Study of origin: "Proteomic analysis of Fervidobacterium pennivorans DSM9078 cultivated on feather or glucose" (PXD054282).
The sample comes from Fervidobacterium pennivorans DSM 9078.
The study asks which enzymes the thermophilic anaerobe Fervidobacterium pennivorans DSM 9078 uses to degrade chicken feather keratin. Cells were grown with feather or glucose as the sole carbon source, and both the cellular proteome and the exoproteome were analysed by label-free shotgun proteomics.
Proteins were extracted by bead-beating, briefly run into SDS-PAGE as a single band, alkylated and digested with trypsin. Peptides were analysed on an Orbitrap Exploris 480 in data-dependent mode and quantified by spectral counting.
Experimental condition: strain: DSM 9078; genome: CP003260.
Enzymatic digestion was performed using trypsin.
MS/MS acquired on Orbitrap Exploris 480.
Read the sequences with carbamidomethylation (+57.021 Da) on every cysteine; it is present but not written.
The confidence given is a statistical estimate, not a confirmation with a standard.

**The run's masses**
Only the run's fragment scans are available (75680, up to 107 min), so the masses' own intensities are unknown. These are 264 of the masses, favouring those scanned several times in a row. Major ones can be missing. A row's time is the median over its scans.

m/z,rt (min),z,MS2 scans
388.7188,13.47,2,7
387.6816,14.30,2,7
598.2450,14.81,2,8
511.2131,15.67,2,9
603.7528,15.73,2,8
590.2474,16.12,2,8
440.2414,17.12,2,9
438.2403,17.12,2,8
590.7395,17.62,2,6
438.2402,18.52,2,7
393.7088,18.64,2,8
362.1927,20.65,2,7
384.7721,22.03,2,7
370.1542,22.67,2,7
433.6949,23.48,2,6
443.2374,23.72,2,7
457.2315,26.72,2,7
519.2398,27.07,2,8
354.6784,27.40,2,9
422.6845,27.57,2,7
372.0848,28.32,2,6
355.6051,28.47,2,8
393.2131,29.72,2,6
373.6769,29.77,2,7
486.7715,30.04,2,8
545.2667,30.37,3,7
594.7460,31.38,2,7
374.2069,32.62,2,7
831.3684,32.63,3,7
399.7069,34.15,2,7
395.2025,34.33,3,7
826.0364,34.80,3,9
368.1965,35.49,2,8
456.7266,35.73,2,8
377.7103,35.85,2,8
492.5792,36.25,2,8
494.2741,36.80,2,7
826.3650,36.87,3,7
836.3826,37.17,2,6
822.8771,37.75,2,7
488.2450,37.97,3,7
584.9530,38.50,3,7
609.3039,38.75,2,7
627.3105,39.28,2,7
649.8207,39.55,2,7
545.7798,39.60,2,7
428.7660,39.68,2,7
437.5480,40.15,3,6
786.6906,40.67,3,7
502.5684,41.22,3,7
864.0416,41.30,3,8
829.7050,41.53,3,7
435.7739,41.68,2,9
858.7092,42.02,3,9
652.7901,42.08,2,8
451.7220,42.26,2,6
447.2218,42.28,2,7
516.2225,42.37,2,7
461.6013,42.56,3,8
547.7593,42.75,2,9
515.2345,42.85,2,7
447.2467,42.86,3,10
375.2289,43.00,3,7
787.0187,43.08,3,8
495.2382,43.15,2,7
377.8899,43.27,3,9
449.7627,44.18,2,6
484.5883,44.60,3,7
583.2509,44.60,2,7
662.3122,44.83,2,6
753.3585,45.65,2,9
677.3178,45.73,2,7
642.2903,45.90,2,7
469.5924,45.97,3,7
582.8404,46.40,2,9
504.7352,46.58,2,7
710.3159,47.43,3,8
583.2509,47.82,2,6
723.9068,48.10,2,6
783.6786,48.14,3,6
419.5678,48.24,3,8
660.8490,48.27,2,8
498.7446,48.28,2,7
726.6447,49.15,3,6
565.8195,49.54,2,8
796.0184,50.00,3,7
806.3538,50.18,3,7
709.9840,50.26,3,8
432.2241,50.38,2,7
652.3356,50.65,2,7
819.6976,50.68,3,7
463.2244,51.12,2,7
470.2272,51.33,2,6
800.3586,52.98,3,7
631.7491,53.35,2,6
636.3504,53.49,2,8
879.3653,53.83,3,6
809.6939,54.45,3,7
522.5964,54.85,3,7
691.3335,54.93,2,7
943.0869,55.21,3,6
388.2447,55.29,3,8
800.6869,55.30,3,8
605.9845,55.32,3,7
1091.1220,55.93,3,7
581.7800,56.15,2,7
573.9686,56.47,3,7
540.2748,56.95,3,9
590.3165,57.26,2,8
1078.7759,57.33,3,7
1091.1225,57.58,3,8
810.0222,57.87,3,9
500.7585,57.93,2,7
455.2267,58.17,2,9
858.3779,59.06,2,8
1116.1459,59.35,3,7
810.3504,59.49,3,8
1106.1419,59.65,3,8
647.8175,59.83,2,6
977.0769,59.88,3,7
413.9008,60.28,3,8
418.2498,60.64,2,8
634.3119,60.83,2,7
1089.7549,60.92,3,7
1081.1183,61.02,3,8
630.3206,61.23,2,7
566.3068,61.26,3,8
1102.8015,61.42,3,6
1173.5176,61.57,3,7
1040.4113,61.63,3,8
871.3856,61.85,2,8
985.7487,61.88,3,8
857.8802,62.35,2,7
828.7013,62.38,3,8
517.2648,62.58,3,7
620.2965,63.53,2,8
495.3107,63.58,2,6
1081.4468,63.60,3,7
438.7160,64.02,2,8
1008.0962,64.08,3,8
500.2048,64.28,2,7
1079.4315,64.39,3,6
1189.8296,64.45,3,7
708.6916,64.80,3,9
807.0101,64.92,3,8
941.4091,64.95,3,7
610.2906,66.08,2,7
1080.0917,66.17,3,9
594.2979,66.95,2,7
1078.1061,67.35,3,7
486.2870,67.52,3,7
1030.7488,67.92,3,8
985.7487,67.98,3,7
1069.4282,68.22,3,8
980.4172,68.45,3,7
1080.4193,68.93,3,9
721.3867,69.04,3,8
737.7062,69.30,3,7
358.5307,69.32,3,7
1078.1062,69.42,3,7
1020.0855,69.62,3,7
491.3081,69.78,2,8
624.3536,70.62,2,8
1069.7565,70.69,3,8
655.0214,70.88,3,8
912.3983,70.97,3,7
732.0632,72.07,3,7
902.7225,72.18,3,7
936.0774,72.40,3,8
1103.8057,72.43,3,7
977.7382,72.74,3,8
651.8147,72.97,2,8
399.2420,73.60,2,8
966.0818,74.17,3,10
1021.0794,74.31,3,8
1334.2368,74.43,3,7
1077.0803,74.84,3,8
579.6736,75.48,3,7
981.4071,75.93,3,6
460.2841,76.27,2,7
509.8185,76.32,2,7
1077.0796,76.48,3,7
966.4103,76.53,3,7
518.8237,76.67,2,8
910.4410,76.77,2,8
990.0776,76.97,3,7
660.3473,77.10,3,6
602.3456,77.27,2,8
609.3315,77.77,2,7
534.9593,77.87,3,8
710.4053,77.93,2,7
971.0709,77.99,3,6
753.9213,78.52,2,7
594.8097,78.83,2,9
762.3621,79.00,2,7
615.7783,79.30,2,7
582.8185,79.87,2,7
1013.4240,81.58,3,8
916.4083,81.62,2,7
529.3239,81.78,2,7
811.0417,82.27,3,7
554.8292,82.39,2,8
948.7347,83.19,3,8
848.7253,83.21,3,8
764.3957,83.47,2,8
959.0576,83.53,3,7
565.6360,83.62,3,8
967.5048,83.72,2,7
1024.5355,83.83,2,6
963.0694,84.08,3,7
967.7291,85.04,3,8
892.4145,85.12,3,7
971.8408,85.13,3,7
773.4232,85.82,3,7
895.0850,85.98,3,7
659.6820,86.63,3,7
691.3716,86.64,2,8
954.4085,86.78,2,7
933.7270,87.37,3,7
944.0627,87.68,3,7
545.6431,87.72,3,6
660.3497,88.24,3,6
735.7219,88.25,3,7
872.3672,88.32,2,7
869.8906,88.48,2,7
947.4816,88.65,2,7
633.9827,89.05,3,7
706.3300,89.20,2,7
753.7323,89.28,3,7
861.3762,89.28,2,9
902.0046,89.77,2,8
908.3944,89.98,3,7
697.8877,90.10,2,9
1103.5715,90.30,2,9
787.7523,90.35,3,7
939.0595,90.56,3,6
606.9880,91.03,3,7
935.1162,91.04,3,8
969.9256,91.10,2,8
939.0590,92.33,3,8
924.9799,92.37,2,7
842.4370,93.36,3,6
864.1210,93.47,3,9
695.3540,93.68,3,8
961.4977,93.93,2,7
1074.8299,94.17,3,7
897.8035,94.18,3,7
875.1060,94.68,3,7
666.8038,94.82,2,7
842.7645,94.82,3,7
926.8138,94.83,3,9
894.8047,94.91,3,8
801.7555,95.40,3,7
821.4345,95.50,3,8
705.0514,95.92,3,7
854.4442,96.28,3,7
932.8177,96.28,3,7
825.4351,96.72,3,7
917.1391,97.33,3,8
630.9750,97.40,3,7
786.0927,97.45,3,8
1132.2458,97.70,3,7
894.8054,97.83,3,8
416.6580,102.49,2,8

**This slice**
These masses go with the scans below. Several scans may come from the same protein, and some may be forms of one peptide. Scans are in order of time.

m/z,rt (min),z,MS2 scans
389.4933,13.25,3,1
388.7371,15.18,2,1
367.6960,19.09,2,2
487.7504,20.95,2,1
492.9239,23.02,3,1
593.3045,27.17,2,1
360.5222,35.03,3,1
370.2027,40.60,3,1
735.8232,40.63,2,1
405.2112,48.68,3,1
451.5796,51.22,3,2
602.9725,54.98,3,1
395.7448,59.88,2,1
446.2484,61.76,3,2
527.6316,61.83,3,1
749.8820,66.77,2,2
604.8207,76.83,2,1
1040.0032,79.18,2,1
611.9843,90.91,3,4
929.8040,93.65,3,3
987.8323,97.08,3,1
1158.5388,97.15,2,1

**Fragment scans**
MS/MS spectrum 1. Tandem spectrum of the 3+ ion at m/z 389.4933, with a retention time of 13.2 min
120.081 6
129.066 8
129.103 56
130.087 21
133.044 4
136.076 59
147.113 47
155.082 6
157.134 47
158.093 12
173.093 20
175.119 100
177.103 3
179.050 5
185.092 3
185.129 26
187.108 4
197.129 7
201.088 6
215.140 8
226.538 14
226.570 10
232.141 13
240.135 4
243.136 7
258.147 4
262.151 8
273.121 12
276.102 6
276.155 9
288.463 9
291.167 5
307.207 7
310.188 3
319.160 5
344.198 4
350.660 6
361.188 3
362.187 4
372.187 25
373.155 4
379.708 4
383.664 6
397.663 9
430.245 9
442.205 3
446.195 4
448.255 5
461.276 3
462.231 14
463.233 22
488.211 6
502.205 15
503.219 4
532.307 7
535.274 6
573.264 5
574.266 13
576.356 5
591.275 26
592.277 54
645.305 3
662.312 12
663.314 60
Shortlist: no peptide assigned

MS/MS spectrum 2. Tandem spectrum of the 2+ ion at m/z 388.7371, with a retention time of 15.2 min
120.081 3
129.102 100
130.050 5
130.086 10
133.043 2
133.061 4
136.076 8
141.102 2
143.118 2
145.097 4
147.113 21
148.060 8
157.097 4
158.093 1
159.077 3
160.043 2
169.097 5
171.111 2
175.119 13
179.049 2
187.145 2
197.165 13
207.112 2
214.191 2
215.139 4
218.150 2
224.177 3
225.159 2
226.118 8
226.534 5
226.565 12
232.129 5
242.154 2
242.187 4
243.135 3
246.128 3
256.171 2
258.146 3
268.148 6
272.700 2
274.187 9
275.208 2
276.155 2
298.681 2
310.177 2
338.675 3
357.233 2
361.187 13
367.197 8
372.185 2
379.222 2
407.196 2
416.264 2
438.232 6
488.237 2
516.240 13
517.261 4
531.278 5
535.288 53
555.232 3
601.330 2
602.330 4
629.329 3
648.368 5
Shortlist:
1. KIPAGYK: very strong, 99%
Fragment annotation:
120.081 3 ?
129.102 100 y1-H2O
130.050 5 ?
130.086 10 y1-NH3
133.043 2 ?
133.061 4 ?
136.076 8 imm. Y
141.102 2 ?
143.118 2 ?
145.097 4 ?
147.113 21 y1
148.060 8 ?
157.097 4 ?
158.093 1 ?
159.077 3 ?
160.043 2 ?
169.097 5 ?
171.111 2 ?
175.119 13 ?
179.049 2 ?
187.145 2 ?
197.165 13 ?
207.112 2 ?
214.191 2 a2
215.139 4 ?
218.150 2 ?
224.177 3 b2-H2O
225.159 2 b2-NH3
226.118 8 int(PAG)
226.534 5 ?
226.565 12 ?
232.129 5 ?
242.154 2 ?
242.187 4 b2
243.135 3 ?
246.128 3 ?
256.171 2 ?
258.146 3 ?
268.148 6 y5++
272.700 2 ?
274.187 9 ?
275.208 2 ?
276.155 2 ?
298.681 2 ?
310.177 2 y2
338.675 3 ?
357.233 2 ?
361.187 13 ?
367.197 8 y3
372.185 2 ?
379.222 2 ?
407.196 2 ?
416.264 2 ?
438.232 6 y4
488.237 2 ?
516.240 13 ?
517.261 4 ?
531.278 5 ?
535.288 53 y5
555.232 3 ?
601.330 2 ?
602.330 4 ?
629.329 3 ?
648.368 5 y6

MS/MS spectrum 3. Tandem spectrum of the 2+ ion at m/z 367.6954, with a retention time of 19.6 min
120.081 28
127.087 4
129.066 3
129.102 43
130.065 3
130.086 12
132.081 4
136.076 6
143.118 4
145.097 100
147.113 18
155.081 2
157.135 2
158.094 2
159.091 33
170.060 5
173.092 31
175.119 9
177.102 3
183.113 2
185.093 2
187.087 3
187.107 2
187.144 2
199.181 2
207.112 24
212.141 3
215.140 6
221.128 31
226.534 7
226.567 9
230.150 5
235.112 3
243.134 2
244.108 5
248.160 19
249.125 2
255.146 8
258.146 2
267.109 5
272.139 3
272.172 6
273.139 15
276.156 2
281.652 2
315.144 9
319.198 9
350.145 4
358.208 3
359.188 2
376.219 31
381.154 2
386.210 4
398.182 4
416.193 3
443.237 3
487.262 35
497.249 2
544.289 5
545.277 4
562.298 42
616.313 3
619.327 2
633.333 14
Shortlist:
1. TAWGATK: strong, 95%
Fragment annotation:
120.081 28 ?
127.087 4 ?
129.066 3 int(GA)
129.102 43 y1-H2O
130.065 3 ?
130.086 12 y1-NH3
132.081 4 ?
136.076 6 ?
143.118 4 ?
145.097 100 a2
147.113 18 y1
155.081 2 b2-H2O
157.135 2 ?
158.094 2 ?
159.091 33 imm. W
170.060 5 ?
173.092 31 b2
175.119 9 ?
177.102 3 ?
183.113 2 ?
185.093 2 ?
187.087 3 ?
187.107 2 ?
187.144 2 ?
199.181 2 ?
207.112 24 ?
212.141 3 ?
215.140 6 ?
221.128 31 ?
226.534 7 ?
226.567 9 ?
230.150 5 y2-H2O
235.112 3 ?
243.134 2 ?
244.108 5 int(WG)
248.160 19 y2
249.125 2 ?
255.146 8 ?
258.146 2 ?
267.109 5 ?
272.139 3 ?
272.172 6 ?
273.139 15 y5-NH3++
276.156 2 ?
281.652 2 y5++
315.144 9 int(AWG)
319.198 9 y3
350.145 4 ?
358.208 3 y4-H2O
359.188 2 ?
376.219 31 y4
381.154 2 ?
386.210 4 ?
398.182 4 b4-H2O
416.193 3 b4
443.237 3 ?
487.262 35 ?
497.249 2 ?
544.289 5 y5-H2O
545.277 4 y5-NH3
562.298 42 y5
616.313 3 y6-NH3
619.327 2 ?
633.333 14 y6

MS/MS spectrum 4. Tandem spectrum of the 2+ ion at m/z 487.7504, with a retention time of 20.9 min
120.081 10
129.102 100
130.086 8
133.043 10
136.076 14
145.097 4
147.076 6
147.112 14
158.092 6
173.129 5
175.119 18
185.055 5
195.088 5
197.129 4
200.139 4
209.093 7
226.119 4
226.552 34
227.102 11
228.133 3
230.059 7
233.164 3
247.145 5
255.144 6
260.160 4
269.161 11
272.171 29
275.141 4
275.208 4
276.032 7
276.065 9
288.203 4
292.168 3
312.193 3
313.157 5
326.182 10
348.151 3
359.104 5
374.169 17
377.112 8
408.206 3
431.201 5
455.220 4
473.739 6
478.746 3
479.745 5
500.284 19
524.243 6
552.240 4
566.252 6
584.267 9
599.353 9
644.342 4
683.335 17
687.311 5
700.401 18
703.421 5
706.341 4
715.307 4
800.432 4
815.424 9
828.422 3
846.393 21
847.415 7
Shortlist:
1. KYVEEGHL: very strong, 99%
Fragment annotation:
120.081 10 ?
129.102 100 ?
130.086 8 ?
133.043 10 ?
136.076 14 imm. Y
145.097 4 ?
147.076 6 ?
147.112 14 ?
158.092 6 ?
173.129 5 ?
175.119 18 ?
185.055 5 ?
195.088 5 ?
197.129 4 ?
200.139 4 ?
209.093 7 ?
226.119 4 ?
226.552 34 ?
227.102 11 ?
228.133 3 ?
230.059 7 ?
233.164 3 ?
247.145 5 ?
255.144 6 ?
260.160 4 ?
269.161 11 y2
272.171 29 ?
275.141 4 b2-NH3
275.208 4 ?
276.032 7 ?
276.065 9 ?
288.203 4 ?
292.168 3 b2
312.193 3 ?
313.157 5 ?
326.182 10 y3
348.151 3 ?
359.104 5 ?
374.169 17 ?
377.112 8 ?
408.206 3 ?
431.201 5 ?
455.220 4 y4
473.739 6 ?
478.746 3 precursor-H2O++
479.745 5 ?
500.284 19 ?
524.243 6 ?
552.240 4 ?
566.252 6 y5-H2O
584.267 9 y5
599.353 9 ?
644.342 4 ?
683.335 17 y6
687.311 5 ?
700.401 18 ?
703.421 5 ?
706.341 4 b6
715.307 4 ?
800.432 4 ?
815.424 9 ?
828.422 3 ?
846.393 21 y7
847.415 7 ?

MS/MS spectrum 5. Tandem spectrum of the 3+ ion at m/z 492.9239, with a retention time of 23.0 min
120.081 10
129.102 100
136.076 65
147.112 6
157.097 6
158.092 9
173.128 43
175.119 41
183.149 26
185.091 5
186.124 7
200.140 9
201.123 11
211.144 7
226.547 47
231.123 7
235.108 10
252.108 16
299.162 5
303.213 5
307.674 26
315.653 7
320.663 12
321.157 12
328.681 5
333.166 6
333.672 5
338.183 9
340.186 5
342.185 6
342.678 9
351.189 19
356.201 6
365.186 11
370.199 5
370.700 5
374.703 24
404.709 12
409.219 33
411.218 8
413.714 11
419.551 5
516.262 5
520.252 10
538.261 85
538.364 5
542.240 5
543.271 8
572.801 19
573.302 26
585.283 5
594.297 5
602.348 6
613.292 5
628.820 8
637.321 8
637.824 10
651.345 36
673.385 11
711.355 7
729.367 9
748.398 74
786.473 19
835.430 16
Shortlist:
1. YKHNVSPIEAYR: very strong, 98%
Fragment annotation:
120.081 10 ?
129.102 100 ?
136.076 65 imm. Y
147.112 6 ?
157.097 6 int(SP-CO)
158.092 9 y1-NH3
173.128 43 ?
175.119 41 y1
183.149 26 int(PI-CO)
185.091 5 int(SP)
186.124 7 ?
200.140 9 ?
201.123 11 ?
211.144 7 int(PI)
226.547 47 ?
231.123 7 ?
235.108 10 int(AY)
252.108 16 int(HN)
299.162 5 ?
303.213 5 ?
307.674 26 ?
315.653 7 ?
320.663 12 ?
321.157 12 y2-NH3
328.681 5 ?
333.166 6 ?
333.672 5 ?
338.183 9 y2
340.186 5 int(PIE)
342.185 6 ?
342.678 9 ?
351.189 19 ?
356.201 6 ?
365.186 11 b6++
370.199 5 ?
370.700 5 ?
374.703 24 y6++
404.709 12 b7-H2O++
409.219 33 y3
411.218 8 b3-H2O
413.714 11 b7++
419.551 5 ?
516.262 5 y9-NH3++
520.252 10 y4-H2O
538.261 85 y4
538.364 5 ?
542.240 5 ?
543.271 8 b4
572.801 19 ?
573.302 26 ?
585.283 5 ?
594.297 5 ?
602.348 6 ?
613.292 5 ?
628.820 8 ?
637.321 8 ?
637.824 10 ?
651.345 36 y5
673.385 11 ?
711.355 7 b6-H2O
729.367 9 b6
748.398 74 y6
786.473 19 ?
835.430 16 y7

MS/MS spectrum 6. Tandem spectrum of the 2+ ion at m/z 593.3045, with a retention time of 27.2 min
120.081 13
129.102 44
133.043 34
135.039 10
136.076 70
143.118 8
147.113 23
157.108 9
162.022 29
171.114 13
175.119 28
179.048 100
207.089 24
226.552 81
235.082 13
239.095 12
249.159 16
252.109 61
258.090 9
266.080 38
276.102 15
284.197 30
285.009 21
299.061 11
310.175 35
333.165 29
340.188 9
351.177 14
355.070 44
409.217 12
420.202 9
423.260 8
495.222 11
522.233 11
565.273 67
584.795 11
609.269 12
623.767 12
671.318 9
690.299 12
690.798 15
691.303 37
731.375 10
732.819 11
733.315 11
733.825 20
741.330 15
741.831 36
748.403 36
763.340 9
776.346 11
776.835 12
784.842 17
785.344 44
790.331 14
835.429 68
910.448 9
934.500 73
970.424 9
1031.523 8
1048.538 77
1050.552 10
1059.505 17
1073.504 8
Relative to scan 5, this peptide measures about 291.16 Da lighter. Shared peaks include scan 5's y1, y3, y6 and y7. Shifted by that mass: that scan's b4 to 252.109 (b2 here).
Shortlist:
1. HNVSPIEAYR: very strong, 99%
Fragment annotation:
120.081 13 ?
129.102 44 ?
133.043 34 ?
135.039 10 ?
136.076 70 imm. Y
143.118 8 ?
147.113 23 ?
157.108 9 y1-H2O
162.022 29 ?
171.114 13 ?
175.119 28 y1
179.048 100 ?
207.089 24 ?
226.552 81 ?
235.082 13 b2-NH3
239.095 12 ?
249.159 16 ?
252.109 61 b2
258.090 9 ?
266.080 38 ?
276.102 15 ?
284.197 30 ?
285.009 21 ?
299.061 11 ?
310.175 35 ?
333.165 29 b3-H2O
340.188 9 int(PIE)
351.177 14 b3
355.070 44 ?
409.217 12 y3
420.202 9 b4-H2O
423.260 8 ?
495.222 11 ?
522.233 11 ?
565.273 67 ?
584.795 11 precursor-NH3++
609.269 12 ?
623.767 12 ?
671.318 9 ?
690.299 12 ?
690.798 15 ?
691.303 37 ?
731.375 10 y6-NH3
732.819 11 ?
733.315 11 ?
733.825 20 ?
741.330 15 ?
741.831 36 ?
748.403 36 y6
763.340 9 ?
776.346 11 ?
776.835 12 ?
784.842 17 ?
785.344 44 ?
790.331 14 ?
835.429 68 y7
910.448 9 ?
934.500 73 y8
970.424 9 ?
1031.523 8 y9-NH3
1048.538 77 y9
1050.552 10 ?
1059.505 17 ?
1073.504 8 ?

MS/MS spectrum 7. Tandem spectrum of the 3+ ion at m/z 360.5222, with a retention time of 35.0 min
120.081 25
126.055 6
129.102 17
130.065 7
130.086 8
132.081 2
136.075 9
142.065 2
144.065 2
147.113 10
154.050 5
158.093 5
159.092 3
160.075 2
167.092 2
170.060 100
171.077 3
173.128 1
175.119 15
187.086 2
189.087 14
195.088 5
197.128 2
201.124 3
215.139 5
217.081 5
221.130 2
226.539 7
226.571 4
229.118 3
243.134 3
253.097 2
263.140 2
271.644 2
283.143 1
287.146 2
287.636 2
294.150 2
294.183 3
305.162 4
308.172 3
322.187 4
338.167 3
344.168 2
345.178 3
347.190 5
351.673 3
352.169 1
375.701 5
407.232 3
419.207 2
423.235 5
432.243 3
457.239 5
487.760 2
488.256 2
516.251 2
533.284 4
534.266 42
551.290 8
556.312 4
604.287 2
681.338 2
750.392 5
Shortlist:
1. SEIGHVYFK: very strong, 99%
Fragment annotation:
120.081 25 imm. F
126.055 6 ?
129.102 17 y1-H2O
130.065 7 ?
130.086 8 y1-NH3
132.081 2 ?
136.075 9 imm. Y
142.065 2 ?
144.065 2 ?
147.113 10 y1
154.050 5 ?
158.093 5 ?
159.092 3 ?
160.075 2 ?
167.092 2 ?
170.060 100 ?
171.077 3 ?
173.128 1 ?
175.119 15 ?
187.086 2 ?
189.087 14 a2
195.088 5 ?
197.128 2 ?
201.124 3 ?
215.139 5 ?
217.081 5 b2
221.130 2 ?
226.539 7 ?
226.571 4 ?
229.118 3 ?
243.134 3 ?
253.097 2 ?
263.140 2 ?
271.644 2 ?
283.143 1 ?
287.146 2 ?
287.636 2 ?
294.150 2 ?
294.183 3 y2
305.162 4 ?
308.172 3 int(IGH)
322.187 4 ?
338.167 3 ?
344.168 2 ?
345.178 3 ?
347.190 5 y5++
351.673 3 ?
352.169 1 ?
375.701 5 y6++
407.232 3 ?
419.207 2 ?
423.235 5 ?
432.243 3 y7++
457.239 5 y3
487.760 2 y8-H2O++
488.256 2 y8-NH3++
516.251 2 ?
533.284 4 ?
534.266 42 ?
551.290 8 ?
556.312 4 y4
604.287 2 ?
681.338 2 ?
750.392 5 y6

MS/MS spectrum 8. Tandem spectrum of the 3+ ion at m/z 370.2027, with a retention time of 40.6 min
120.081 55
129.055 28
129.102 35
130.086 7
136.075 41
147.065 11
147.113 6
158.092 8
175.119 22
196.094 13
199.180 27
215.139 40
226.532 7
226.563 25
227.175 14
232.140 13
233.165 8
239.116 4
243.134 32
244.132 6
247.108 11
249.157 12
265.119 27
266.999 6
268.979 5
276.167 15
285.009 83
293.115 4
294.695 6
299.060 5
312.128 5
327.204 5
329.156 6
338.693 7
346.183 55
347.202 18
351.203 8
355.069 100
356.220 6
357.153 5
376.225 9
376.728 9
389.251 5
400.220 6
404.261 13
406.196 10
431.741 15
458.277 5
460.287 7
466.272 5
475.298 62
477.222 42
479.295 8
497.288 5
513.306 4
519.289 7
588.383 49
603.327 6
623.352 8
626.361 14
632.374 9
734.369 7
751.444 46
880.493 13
Shortlist:
1. FKVSGLMNGR: very strong, 99%
Fragment annotation:
120.081 55 imm. F
129.055 28 ?
129.102 35 ?
130.086 7 ?
136.075 41 ?
147.065 11 ?
147.113 6 ?
158.092 8 y1-NH3
175.119 22 y1
196.094 13 ?
199.180 27 ?
215.139 40 ?
226.532 7 ?
226.563 25 ?
227.175 14 ?
232.140 13 y2
233.165 8 ?
239.116 4 y4++
243.134 32 ?
244.132 6 ?
247.108 11 ?
249.157 12 ?
265.119 27 ?
266.999 6 ?
268.979 5 ?
276.167 15 b2
285.009 83 ?
293.115 4 ?
294.695 6 ?
299.060 5 ?
312.128 5 ?
327.204 5 ?
329.156 6 y3-NH3
338.693 7 ?
346.183 55 y3
347.202 18 ?
351.203 8 ?
355.069 100 ?
356.220 6 ?
357.153 5 ?
376.225 9 ?
376.728 9 ?
389.251 5 ?
400.220 6 ?
404.261 13 ?
406.196 10 ?
431.741 15 ?
458.277 5 ?
460.287 7 ?
466.272 5 ?
475.298 62 ?
477.222 42 y4
479.295 8 ?
497.288 5 ?
513.306 4 ?
519.289 7 b5
588.383 49 ?
603.327 6 ?
623.352 8 ?
626.361 14 ?
632.374 9 b6
734.369 7 y7
751.444 46 ?
880.493 13 ?
Likely also present: ILEYLATRK (3+), giving y1 147.113, b2 227.175, b3 356.220, y3 404.261, y4 475.298, y5 588.383, y6 751.444

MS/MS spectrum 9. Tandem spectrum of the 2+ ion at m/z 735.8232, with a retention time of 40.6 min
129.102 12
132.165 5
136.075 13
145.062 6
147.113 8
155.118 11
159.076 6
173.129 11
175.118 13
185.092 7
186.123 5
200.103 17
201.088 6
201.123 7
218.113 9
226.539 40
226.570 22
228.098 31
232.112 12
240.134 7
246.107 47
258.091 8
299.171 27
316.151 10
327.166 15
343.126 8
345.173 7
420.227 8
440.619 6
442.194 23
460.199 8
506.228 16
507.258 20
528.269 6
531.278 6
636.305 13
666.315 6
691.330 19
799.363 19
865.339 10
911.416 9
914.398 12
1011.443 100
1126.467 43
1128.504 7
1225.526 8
Shortlist:
1. SGTVDPDYESCIK: very strong, 99%
Fragment annotation:
129.102 12 y1-H2O
132.165 5 ?
136.075 13 imm. Y
145.062 6 b2
147.113 8 y1
155.118 11 ?
159.076 6 int(GT)
173.129 11 int(TV-CO)
175.118 13 ?
185.092 7 ?
186.123 5 ?
200.103 17 ?
201.088 6 ?
201.123 7 int(TV)
218.113 9 a3
226.539 40 ?
226.570 22 ?
228.098 31 b3-H2O
232.112 12 ?
240.134 7 ?
246.107 47 b3
258.091 8 ?
299.171 27 ?
316.151 10 int(TVD)
327.166 15 b4-H2O
343.126 8 ?
345.173 7 b4
420.227 8 y3
440.619 6 ?
442.194 23 b5-H2O
460.199 8 b5
506.228 16 y8++
507.258 20 y4
528.269 6 ?
531.278 6 ?
636.305 13 y5
666.315 6 ?
691.330 19 ?
799.363 19 y6
865.339 10 ?
911.416 9 ?
914.398 12 y7
1011.443 100 y8
1126.467 43 y9
1128.504 7 ?
1225.526 8 y10

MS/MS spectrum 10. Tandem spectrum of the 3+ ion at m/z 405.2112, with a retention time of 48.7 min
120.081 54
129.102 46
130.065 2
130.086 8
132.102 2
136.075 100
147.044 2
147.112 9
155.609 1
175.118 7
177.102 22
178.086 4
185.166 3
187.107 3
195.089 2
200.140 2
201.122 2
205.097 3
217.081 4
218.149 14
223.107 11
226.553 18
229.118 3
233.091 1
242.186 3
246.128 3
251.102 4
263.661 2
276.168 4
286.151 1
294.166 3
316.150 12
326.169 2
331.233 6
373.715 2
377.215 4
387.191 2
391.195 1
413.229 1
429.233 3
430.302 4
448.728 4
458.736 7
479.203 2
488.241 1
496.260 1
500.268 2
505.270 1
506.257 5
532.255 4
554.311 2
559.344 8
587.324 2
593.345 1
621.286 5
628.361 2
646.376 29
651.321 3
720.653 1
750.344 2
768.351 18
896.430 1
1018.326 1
Shortlist:
1. GFLKFDETTR: very strong, 99%
Fragment annotation:
120.081 54 imm. F
129.102 46 ?
130.065 2 ?
130.086 8 ?
132.102 2 ?
136.075 100 ?
147.044 2 ?
147.112 9 ?
155.609 1 ?
175.118 7 y1
177.102 22 a2
178.086 4 ?
185.166 3 ?
187.107 3 ?
195.089 2 ?
200.140 2 ?
201.122 2 ?
205.097 3 b2
217.081 4 ?
218.149 14 ?
223.107 11 ?
226.553 18 ?
229.118 3 ?
233.091 1 ?
242.186 3 ?
246.128 3 ?
251.102 4 ?
263.661 2 ?
276.168 4 y2
286.151 1 ?
294.166 3 ?
316.150 12 ?
326.169 2 ?
331.233 6 ?
373.715 2 ?
377.215 4 y3
387.191 2 ?
391.195 1 int(KFD)
413.229 1 ?
429.233 3 ?
430.302 4 ?
448.728 4 y7++
458.736 7 ?
479.203 2 ?
488.241 1 y4-H2O
496.260 1 y8-H2O++
500.268 2 ?
505.270 1 y8++
506.257 5 y4
532.255 4 ?
554.311 2 ?
559.344 8 ?
587.324 2 ?
593.345 1 b5
621.286 5 y5
628.361 2 ?
646.376 29 ?
651.321 3 ?
720.653 1 ?
750.344 2 y6-H2O
768.351 18 y6
896.430 1 ?
1018.326 1 ?

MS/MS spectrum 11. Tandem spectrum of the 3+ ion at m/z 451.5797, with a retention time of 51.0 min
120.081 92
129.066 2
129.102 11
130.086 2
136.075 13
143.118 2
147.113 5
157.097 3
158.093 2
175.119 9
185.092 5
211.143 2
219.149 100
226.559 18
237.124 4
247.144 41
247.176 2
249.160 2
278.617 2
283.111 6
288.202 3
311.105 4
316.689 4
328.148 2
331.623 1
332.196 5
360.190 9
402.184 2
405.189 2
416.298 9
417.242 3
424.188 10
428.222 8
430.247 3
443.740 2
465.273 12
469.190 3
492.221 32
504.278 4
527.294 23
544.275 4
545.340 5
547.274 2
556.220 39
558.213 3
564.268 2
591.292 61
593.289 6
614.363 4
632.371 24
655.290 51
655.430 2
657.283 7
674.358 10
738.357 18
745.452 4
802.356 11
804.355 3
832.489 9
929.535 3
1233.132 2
Shortlist:
1. M(ox)YIPSLSEIRK: very strong, 99%
Fragment annotation:
120.081 92 ?
129.066 2 ?
129.102 11 y1-H2O
130.086 2 y1-NH3
136.075 13 imm. Y
143.118 2 ?
147.113 5 y1
157.097 3 ?
158.093 2 ?
175.119 9 ?
185.092 5 ?
211.143 2 ?
219.149 100 ?
226.559 18 ?
237.124 4 ?
247.144 41 ?
247.176 2 ?
249.160 2 ?
278.617 2 ?
283.111 6 a2
288.202 3 ?
311.105 4 b2
316.689 4 y5++
328.148 2 ?
331.623 1 ?
332.196 5 ?
360.190 9 b3-CH4SO
402.184 2 ?
405.189 2 ?
416.298 9 y3
417.242 3 ?
424.188 10 b3
428.222 8 ?
430.247 3 precursor-CH4SO+++
443.740 2 ?
465.273 12 y8++
469.190 3 ?
492.221 32 ?
504.278 4 ?
527.294 23 ?
544.275 4 b5-CH4SO
545.340 5 y4
547.274 2 ?
556.220 39 ?
558.213 3 ?
564.268 2 ?
591.292 61 ?
593.289 6 ?
614.363 4 y5-H2O
632.371 24 y5
655.290 51 ?
655.430 2 ?
657.283 7 ?
674.358 10 ?
738.357 18 ?
745.452 4 y6
802.356 11 ?
804.355 3 ?
832.489 9 y7
929.535 3 y8
1233.132 2 ?

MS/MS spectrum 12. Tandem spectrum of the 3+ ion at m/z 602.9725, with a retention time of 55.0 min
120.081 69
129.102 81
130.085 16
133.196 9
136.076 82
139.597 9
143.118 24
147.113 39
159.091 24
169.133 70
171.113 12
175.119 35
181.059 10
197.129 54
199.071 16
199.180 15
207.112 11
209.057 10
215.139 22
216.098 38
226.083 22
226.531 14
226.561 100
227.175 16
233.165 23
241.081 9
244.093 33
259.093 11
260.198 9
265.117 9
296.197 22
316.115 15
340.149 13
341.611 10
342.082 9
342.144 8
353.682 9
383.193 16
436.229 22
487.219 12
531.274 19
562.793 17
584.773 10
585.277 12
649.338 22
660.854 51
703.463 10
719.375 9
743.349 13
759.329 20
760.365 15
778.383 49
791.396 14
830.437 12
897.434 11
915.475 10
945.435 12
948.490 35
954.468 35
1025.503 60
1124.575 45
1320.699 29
Shortlist:
1. NESGVPVVAYENWSKK: strong, 90%
Fragment annotation:
120.081 69 ?
129.102 81 y1-H2O
130.085 16 y1-NH3
133.196 9 ?
136.076 82 imm. Y
139.597 9 ?
143.118 24 ?
147.113 39 y1
159.091 24 imm. W
169.133 70 ?
171.113 12 ?
175.119 35 ?
181.059 10 ?
197.129 54 ?
199.071 16 ?
199.180 15 ?
207.112 11 ?
209.057 10 ?
215.139 22 ?
216.098 38 a2
226.083 22 b2-H2O
226.531 14 ?
226.561 100 ?
227.175 16 ?
233.165 23 ?
241.081 9 ?
244.093 33 b2
259.093 11 ?
260.198 9 ?
265.117 9 ?
296.197 22 int(VPV)
316.115 15 ?
340.149 13 ?
341.611 10 ?
342.082 9 ?
342.144 8 ?
353.682 9 ?
383.193 16 ?
436.229 22 ?
487.219 12 b5
531.274 19 ?
562.793 17 y9++
584.773 10 ?
585.277 12 ?
649.338 22 ?
660.854 51 y11++
703.463 10 ?
719.375 9 ?
743.349 13 ?
759.329 20 ?
760.365 15 ?
778.383 49 ?
791.396 14 y6
830.437 12 ?
897.434 11 ?
915.475 10 ?
945.435 12 ?
948.490 35 ?
954.468 35 y7
1025.503 60 y8
1124.575 45 y9
1320.699 29 y11

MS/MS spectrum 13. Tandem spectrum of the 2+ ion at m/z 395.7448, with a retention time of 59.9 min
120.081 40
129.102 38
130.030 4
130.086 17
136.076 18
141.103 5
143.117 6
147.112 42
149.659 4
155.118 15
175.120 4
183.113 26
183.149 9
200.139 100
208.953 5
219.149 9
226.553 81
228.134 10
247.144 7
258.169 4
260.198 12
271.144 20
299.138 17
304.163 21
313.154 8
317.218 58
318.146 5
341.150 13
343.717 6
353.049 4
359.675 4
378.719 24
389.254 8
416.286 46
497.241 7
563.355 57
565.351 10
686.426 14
Shortlist:
1. NLFVGLK: strong, 95%
Fragment annotation:
120.081 40 imm. F
129.102 38 y1-H2O
130.030 4 ?
130.086 17 y1-NH3
136.076 18 ?
141.103 5 ?
143.117 6 ?
147.112 42 y1
149.659 4 ?
155.118 15 ?
175.120 4 ?
183.113 26 ?
183.149 9 ?
200.139 100 a2
208.953 5 ?
219.149 9 int(FV-CO)
226.553 81 ?
228.134 10 b2
247.144 7 int(FV)
258.169 4 ?
260.198 12 y2
271.144 20 ?
299.138 17 ?
304.163 21 int(FVG)
313.154 8 ?
317.218 58 y3
318.146 5 ?
341.150 13 ?
343.717 6 ?
353.049 4 ?
359.675 4 ?
378.719 24 ?
389.254 8 ?
416.286 46 y4
497.241 7 ?
563.355 57 y5
565.351 10 ?
686.426 14 ?

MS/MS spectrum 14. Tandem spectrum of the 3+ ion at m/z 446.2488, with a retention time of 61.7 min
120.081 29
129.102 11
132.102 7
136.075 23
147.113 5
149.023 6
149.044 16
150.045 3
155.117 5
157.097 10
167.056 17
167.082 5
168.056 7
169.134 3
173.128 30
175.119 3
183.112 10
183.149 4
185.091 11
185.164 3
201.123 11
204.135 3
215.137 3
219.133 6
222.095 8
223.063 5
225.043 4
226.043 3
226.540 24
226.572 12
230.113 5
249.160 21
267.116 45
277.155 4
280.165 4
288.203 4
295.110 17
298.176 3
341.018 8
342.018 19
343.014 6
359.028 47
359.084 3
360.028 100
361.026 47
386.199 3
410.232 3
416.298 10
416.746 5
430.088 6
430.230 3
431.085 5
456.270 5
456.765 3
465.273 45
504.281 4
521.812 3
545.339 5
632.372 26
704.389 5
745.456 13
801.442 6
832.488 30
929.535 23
Compared with scan 11, the neutral mass is about 15.99 Da lighter. Recurring here: that scan's y1, y3, y4, y5, y6, y7, y8 and y8++. Shifted by that mass: that scan's b2 to 295.110.
Shortlist:
1. MYIPSLSEIRK: very strong, 99%
Fragment annotation:
120.081 29 ?
129.102 11 y1-H2O
132.102 7 ?
136.075 23 imm. Y
147.113 5 y1
149.023 6 ?
149.044 16 ?
150.045 3 ?
155.117 5 ?
157.097 10 ?
167.056 17 ?
167.082 5 ?
168.056 7 ?
169.134 3 ?
173.128 30 ?
175.119 3 ?
183.112 10 ?
183.149 4 ?
185.091 11 ?
185.164 3 ?
201.123 11 ?
204.135 3 ?
215.137 3 ?
219.133 6 ?
222.095 8 ?
223.063 5 ?
225.043 4 ?
226.043 3 ?
226.540 24 ?
226.572 12 ?
230.113 5 ?
249.160 21 ?
267.116 45 a2
277.155 4 ?
280.165 4 int(IPS-H2O)
288.203 4 ?
295.110 17 b2
298.176 3 int(IPS)
341.018 8 ?
342.018 19 ?
343.014 6 ?
359.028 47 ?
359.084 3 ?
360.028 100 ?
361.026 47 ?
386.199 3 ?
410.232 3 ?
416.298 10 y3
416.746 5 y7++
430.088 6 ?
430.230 3 ?
431.085 5 ?
456.270 5 y8-H2O++
456.765 3 y8-NH3++
465.273 45 y8++
504.281 4 ?
521.812 3 y9++
545.339 5 y4
632.372 26 y5
704.389 5 ?
745.456 13 y6
801.442 6 ?
832.488 30 y7
929.535 23 y8

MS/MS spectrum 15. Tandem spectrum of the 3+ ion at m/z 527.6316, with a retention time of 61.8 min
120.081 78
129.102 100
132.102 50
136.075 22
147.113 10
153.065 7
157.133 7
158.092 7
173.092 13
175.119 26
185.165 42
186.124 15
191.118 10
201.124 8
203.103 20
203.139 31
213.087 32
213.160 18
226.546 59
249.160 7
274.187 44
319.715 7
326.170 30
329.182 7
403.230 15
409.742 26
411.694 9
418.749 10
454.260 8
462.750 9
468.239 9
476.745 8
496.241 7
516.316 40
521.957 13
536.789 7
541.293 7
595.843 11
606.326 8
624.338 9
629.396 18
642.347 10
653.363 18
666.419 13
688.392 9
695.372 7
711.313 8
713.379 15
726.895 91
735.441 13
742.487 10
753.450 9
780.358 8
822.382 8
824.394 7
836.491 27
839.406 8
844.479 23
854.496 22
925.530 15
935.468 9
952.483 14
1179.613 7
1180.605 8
Shortlist:
1. KFDRYELILEVR: very strong, 99%
Fragment annotation:
120.081 78 imm. F
129.102 100 ?
132.102 50 ?
136.075 22 imm. Y
147.113 10 ?
153.065 7 ?
157.133 7 ?
158.092 7 y1-NH3
173.092 13 ?
175.119 26 y1
185.165 42 ?
186.124 15 ?
191.118 10 ?
201.124 8 ?
203.103 20 ?
203.139 31 ?
213.087 32 ?
213.160 18 ?
226.546 59 ?
249.160 7 ?
274.187 44 y2
319.715 7 ?
326.170 30 ?
329.182 7 ?
403.230 15 y3
409.742 26 ?
411.694 9 b6-NH3++
418.749 10 ?
454.260 8 ?
462.750 9 ?
468.239 9 b7-NH3++
476.745 8 b7++
496.241 7 ?
516.316 40 y4
521.957 13 precursor-NH3+++
536.789 7 ?
541.293 7 ?
595.843 11 y9++
606.326 8 ?
624.338 9 ?
629.396 18 y5
642.347 10 ?
653.363 18 y10++
666.419 13 ?
688.392 9 ?
695.372 7 b11-NH3++
711.313 8 ?
713.379 15 ?
726.895 91 y11++
735.441 13 ?
742.487 10 y6
753.450 9 ?
780.358 8 ?
822.382 8 b6-NH3
824.394 7 ?
836.491 27 ?
839.406 8 b6
844.479 23 ?
854.496 22 y7-NH3
925.530 15 ?
935.468 9 b7-NH3
952.483 14 b7
1179.613 7 ?
1180.605 8 ?

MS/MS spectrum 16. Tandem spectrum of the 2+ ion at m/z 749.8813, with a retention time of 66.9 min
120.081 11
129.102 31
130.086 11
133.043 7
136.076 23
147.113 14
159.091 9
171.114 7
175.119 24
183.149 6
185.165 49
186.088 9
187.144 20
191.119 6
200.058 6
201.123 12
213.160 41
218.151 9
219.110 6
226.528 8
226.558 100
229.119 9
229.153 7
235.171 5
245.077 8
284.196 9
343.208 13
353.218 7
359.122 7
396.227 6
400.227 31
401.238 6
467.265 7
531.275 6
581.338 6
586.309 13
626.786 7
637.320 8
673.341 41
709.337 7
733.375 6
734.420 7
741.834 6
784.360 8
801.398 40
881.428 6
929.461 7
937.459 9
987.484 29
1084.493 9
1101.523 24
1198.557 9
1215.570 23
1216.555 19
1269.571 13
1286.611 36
Shortlist:
1. VLANNWQSWGPAR: very strong, 99%
Fragment annotation:
120.081 11 ?
129.102 31 ?
130.086 11 ?
133.043 7 ?
136.076 23 ?
147.113 14 ?
159.091 9 imm. W
171.114 7 ?
175.119 24 y1
183.149 6 ?
185.165 49 a2
186.088 9 int(AN)
187.144 20 ?
191.119 6 ?
200.058 6 ?
201.123 12 ?
213.160 41 b2
218.151 9 ?
219.110 6 ?
226.528 8 ?
226.558 100 ?
229.119 9 ?
229.153 7 ?
235.171 5 ?
245.077 8 ?
284.196 9 b3
343.208 13 y3
353.218 7 ?
359.122 7 ?
396.227 6 ?
400.227 31 y4
401.238 6 ?
467.265 7 ?
531.275 6 ?
581.338 6 ?
586.309 13 y5
626.786 7 ?
637.320 8 ?
673.341 41 y6
709.337 7 ?
733.375 6 ?
734.420 7 ?
741.834 6 ?
784.360 8 ?
801.398 40 y7
881.428 6 ?
929.461 7 ?
937.459 9 ?
987.484 29 y8
1084.493 9 y9-NH3
1101.523 24 y9
1198.557 9 ?
1215.570 23 y10
1216.555 19 ?
1269.571 13 y11-NH3
1286.611 36 y11

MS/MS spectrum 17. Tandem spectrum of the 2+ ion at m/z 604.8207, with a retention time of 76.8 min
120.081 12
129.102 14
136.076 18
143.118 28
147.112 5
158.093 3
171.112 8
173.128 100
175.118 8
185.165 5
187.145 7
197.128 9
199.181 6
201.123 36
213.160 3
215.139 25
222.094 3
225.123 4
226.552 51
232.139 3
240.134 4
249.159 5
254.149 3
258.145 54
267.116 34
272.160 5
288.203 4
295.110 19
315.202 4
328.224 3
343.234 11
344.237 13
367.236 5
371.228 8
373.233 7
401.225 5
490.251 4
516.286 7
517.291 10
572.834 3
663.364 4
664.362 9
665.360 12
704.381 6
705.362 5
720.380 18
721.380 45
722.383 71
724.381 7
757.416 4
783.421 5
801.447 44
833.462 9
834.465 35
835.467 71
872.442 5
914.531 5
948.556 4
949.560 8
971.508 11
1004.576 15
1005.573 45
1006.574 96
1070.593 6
Relative to scan 14, the neutral mass is about 128.10 Da lighter. Recurring here: that scan's b2. Shifted by that mass, divided by the ion's charge: scan 14's y3 to 288.203 (y2 here), y7 to 704.381 (y6 here), y8 to 801.447 (y7 here), y8++ to 401.225 (y7++ here).
Shortlist:
1. MYIPSLSEIR: strong, 85%
2. other: very weak, 15%
Fragment annotation:
120.081 12 ?
129.102 14 ?
136.076 18 imm. Y
143.118 28 ?
147.112 5 ?
158.093 3 y1-NH3
171.112 8 ?
173.128 100 ?
175.118 8 y1
185.165 5 ?
187.145 7 ?
197.128 9 ?
199.181 6 ?
201.123 36 ?
213.160 3 ?
215.139 25 ?
222.094 3 ?
225.123 4 ?
226.552 51 ?
232.139 3 ?
240.134 4 ?
249.159 5 ?
254.149 3 ?
258.145 54 ?
267.116 34 a2
272.160 5 ?
288.203 4 y2
295.110 19 b2
315.202 4 ?
328.224 3 ?
343.234 11 ?
344.237 13 ?
367.236 5 ?
371.228 8 ?
373.233 7 ?
401.225 5 y7++
490.251 4 ?
516.286 7 ?
517.291 10 ?
572.834 3 ?
663.364 4 ?
664.362 9 ?
665.360 12 ?
704.381 6 y6
705.362 5 b6
720.380 18 ?
721.380 45 ?
722.383 71 ?
724.381 7 ?
757.416 4 ?
783.421 5 y7-H2O
801.447 44 y7
833.462 9 ?
834.465 35 ?
835.467 71 ?
872.442 5 ?
914.531 5 y8
948.556 4 ?
949.560 8 ?
971.508 11 ?
1004.576 15 ?
1005.573 45 ?
1006.574 96 ?
1070.593 6 ?

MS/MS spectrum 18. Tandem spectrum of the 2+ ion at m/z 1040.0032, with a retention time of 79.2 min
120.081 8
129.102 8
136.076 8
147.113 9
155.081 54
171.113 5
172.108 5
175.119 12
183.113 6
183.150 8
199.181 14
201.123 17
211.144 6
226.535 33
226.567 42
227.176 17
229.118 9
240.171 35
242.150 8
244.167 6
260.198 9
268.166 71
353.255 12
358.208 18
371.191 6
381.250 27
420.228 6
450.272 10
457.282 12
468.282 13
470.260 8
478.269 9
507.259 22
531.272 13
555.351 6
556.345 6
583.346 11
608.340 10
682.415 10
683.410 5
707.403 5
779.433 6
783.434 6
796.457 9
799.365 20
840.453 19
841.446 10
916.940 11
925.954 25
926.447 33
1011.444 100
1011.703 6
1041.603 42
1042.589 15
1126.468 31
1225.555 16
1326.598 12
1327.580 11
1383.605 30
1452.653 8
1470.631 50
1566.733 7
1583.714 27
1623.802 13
Against scan 9, this peptide measures about 608.36 Da heavier. Recurring here: scan 9's y1, y3, y4, y6, y8 and y9.
Shortlist:
1. EVPGILSGTVDPDYESCIK: very strong, 99%
Fragment annotation:
120.081 8 ?
129.102 8 y1-H2O
136.076 8 imm. Y
147.113 9 y1
155.081 54 ?
171.113 5 ?
172.108 5 ?
175.119 12 ?
183.113 6 ?
183.150 8 ?
199.181 14 ?
201.123 17 a2
211.144 6 ?
226.535 33 ?
226.567 42 ?
227.176 17 ?
229.118 9 b2
240.171 35 ?
242.150 8 ?
244.167 6 ?
260.198 9 y2
268.166 71 int(PGI)
353.255 12 ?
358.208 18 ?
371.191 6 ?
381.250 27 int(PGIL)
420.228 6 y3
450.272 10 ?
457.282 12 ?
468.282 13 int(PGILS)
470.260 8 ?
478.269 9 b5-H2O
507.259 22 y4
531.272 13 ?
555.351 6 ?
556.345 6 ?
583.346 11 ?
608.340 10 ?
682.415 10 ?
683.410 5 ?
707.403 5 ?
779.433 6 ?
783.434 6 ?
796.457 9 ?
799.365 20 y6
840.453 19 ?
841.446 10 ?
916.940 11 y17-H2O++
925.954 25 y17++
926.447 33 ?
1011.444 100 y8
1011.703 6 ?
1041.603 42 ?
1042.589 15 ?
1126.468 31 y9
1225.555 16 y10
1326.598 12 y11
1327.580 11 ?
1383.605 30 y12
1452.653 8 y13-H2O
1470.631 50 y13
1566.733 7 ?
1583.714 27 y14
1623.802 13 ?

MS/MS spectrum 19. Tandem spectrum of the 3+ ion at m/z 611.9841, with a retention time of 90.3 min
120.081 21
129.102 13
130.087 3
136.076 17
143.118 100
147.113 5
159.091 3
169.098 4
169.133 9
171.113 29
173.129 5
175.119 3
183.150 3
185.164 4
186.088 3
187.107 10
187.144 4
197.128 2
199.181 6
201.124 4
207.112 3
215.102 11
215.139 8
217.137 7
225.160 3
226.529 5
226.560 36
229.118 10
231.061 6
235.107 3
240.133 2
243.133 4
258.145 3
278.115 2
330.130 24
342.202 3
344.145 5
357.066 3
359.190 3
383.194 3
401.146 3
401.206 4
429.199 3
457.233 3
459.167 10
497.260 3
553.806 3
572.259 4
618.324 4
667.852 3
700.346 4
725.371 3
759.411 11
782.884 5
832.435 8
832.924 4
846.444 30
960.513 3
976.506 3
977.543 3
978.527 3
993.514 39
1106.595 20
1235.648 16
Shortlist:
1. GIVDDVELFSFPRPDK: very strong, 99%
Fragment annotation:
120.081 21 imm. F
129.102 13 y1-H2O
130.087 3 y1-NH3
136.076 17 ?
143.118 100 a2
147.113 5 y1
159.091 3 ?
169.098 4 ?
169.133 9 ?
171.113 29 b2
173.129 5 ?
175.119 3 ?
183.150 3 ?
185.164 4 ?
186.088 3 ?
187.107 10 int(VD-CO)
187.144 4 ?
197.128 2 ?
199.181 6 ?
201.124 4 int(VE-CO)
207.112 3 int(FS-CO)
215.102 11 int(VD)
215.139 8 int(EL-CO)
217.137 7 ?
225.160 3 ?
226.529 5 ?
226.560 36 ?
229.118 10 int(VE)
231.061 6 int(DD)
235.107 3 int(FS)
240.133 2 ?
243.133 4 int(EL)
258.145 3 ?
278.115 2 ?
330.130 24 int(VDD)
342.202 3 int(VEL)
344.145 5 int(DVE)
357.066 3 ?
359.190 3 y3
383.194 3 ?
401.146 3 ?
401.206 4 ?
429.199 3 int(VDDV)
457.233 3 ?
459.167 10 ?
497.260 3 y8++
553.806 3 y9++
572.259 4 ?
618.324 4 y10++
667.852 3 y11++
700.346 4 ?
725.371 3 y12++
759.411 11 y6
782.884 5 y13++
832.435 8 ?
832.924 4 ?
846.444 30 y7
960.513 3 ?
976.506 3 ?
977.543 3 ?
978.527 3 ?
993.514 39 y8
1106.595 20 y9
1235.648 16 y10

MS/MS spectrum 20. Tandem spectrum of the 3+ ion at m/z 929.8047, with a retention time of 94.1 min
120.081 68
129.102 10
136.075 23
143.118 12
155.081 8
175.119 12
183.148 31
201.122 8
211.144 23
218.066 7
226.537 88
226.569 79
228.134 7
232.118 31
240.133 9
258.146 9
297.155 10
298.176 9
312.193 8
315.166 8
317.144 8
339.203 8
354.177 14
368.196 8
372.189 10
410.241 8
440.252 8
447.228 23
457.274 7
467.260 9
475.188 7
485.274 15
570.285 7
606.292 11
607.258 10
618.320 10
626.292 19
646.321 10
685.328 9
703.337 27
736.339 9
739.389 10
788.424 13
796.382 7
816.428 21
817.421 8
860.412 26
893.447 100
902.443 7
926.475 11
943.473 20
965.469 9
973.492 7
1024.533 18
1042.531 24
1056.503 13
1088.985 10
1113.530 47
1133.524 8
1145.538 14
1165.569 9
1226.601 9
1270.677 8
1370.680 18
Shortlist: none found

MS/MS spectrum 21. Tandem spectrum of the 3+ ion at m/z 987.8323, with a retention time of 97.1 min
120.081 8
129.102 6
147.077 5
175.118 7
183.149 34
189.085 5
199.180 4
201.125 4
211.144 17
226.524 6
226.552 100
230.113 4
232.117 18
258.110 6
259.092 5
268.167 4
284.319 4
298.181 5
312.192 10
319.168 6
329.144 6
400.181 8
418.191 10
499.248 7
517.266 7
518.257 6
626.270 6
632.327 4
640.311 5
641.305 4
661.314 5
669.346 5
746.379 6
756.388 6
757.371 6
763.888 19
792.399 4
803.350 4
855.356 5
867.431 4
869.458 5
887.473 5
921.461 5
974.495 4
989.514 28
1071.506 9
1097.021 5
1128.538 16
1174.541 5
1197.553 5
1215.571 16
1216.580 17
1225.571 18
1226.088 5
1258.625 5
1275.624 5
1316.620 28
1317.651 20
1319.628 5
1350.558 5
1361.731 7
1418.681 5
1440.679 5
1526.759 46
Shortlist: unknown

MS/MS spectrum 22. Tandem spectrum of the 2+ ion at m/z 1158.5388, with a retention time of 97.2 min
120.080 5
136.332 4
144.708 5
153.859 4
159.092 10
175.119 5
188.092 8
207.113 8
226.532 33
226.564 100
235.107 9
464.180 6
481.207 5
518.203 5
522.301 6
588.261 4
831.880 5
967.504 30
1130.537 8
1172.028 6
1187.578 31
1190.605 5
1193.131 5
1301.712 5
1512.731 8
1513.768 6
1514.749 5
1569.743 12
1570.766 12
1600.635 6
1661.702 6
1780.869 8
Shortlist:
1. SFWDPNGPDIGYPNAYYALR: strong, 90%
Fragment annotation:
120.080 5 imm. F
136.332 4 ?
144.708 5 ?
153.859 4 ?
159.092 10 imm. W
175.119 5 y1
188.092 8 ?
207.113 8 a2
226.532 33 ?
226.564 100 ?
235.107 9 b2
464.180 6 ?
481.207 5 ?
518.203 5 b4-H2O
522.301 6 y4
588.261 4 ?
831.880 5 ?
967.504 30 y8
1130.537 8 ?
1172.028 6 ?
1187.578 31 y10
1190.605 5 ?
1193.131 5 ?
1301.712 5 ?
1512.731 8 y13
1513.768 6 ?
1514.749 5 ?
1569.743 12 y14
1570.766 12 ?
1600.635 6 ?
1661.702 6 ?
1780.869 8 y16

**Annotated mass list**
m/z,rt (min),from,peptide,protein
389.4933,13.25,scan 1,not assigned,-
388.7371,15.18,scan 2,KIPAGYK,Alpha-galactosidase (H9UBR9)
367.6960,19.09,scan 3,TAWGATK,hppA
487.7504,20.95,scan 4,KYVEEGHL,hppA
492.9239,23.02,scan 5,YKHNVSPIEAYR,Alpha-galactosidase (H9UBR9)
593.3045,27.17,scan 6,HNVSPIEAYR,Alpha-galactosidase (H9UBR9)
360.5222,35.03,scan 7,SEIGHVYFK,Alpha-galactosidase (H9UBR9)
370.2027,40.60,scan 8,FKVSGLMNGR,Alpha-galactosidase (H9UBR9)
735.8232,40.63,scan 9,SGTVDPDYESCIK,hppA
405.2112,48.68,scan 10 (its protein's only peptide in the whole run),GFLKFDETTR,Heliorhodopsin HeR (H9UED0) (rests on one peptide)
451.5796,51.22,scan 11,M(ox)YIPSLSEIRK,Alpha-galactosidase (H9UBR9)
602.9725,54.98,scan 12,NESGVPVVAYENWSKK,Alpha-galactosidase (H9UBR9)
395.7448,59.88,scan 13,NLFVGLK,Alpha-galactosidase (H9UBR9)
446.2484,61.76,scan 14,MYIPSLSEIRK,Alpha-galactosidase (H9UBR9)
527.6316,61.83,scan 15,KFDRYELILEVR,Alpha-galactosidase (H9UBR9)
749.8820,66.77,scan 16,VLANNWQSWGPAR,Alpha-galactosidase (H9UBR9)
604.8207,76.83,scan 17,MYIPSLSEIR,Alpha-galactosidase (H9UBR9)
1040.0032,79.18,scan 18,EVPGILSGTVDPDYESCIK,hppA
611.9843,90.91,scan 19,GIVDDVELFSFPRPDK,Alpha-galactosidase (H9UBR9)
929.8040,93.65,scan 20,not assigned,-
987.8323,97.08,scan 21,not assigned,-
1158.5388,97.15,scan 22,SFWDPNGPDIGYPNAYYALR,Alpha-galactosidase (H9UBR9)

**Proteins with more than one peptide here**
- Scans 2, 5, 6, 7, 8, 11, 12, 13, 14, 15, 16, 17, 19 and 22: 13 peptides of Alpha-galactosidase (Ferpe_0846, H9UBR9). These scans cover residues 1-11, 17-35, 42-70, 121-129, 283-298, 315-321, 343-354, 394-413 and 490-499 of its 554 residues.
- Scans 3, 4, 9 and 18: 4 peptides of Putative K(+)-stimulated pyrophosphate-energized sodium pump (hppA, H9UE74). These scans cover residues 102-108, 510-528 and 591-598 of its 649 residues.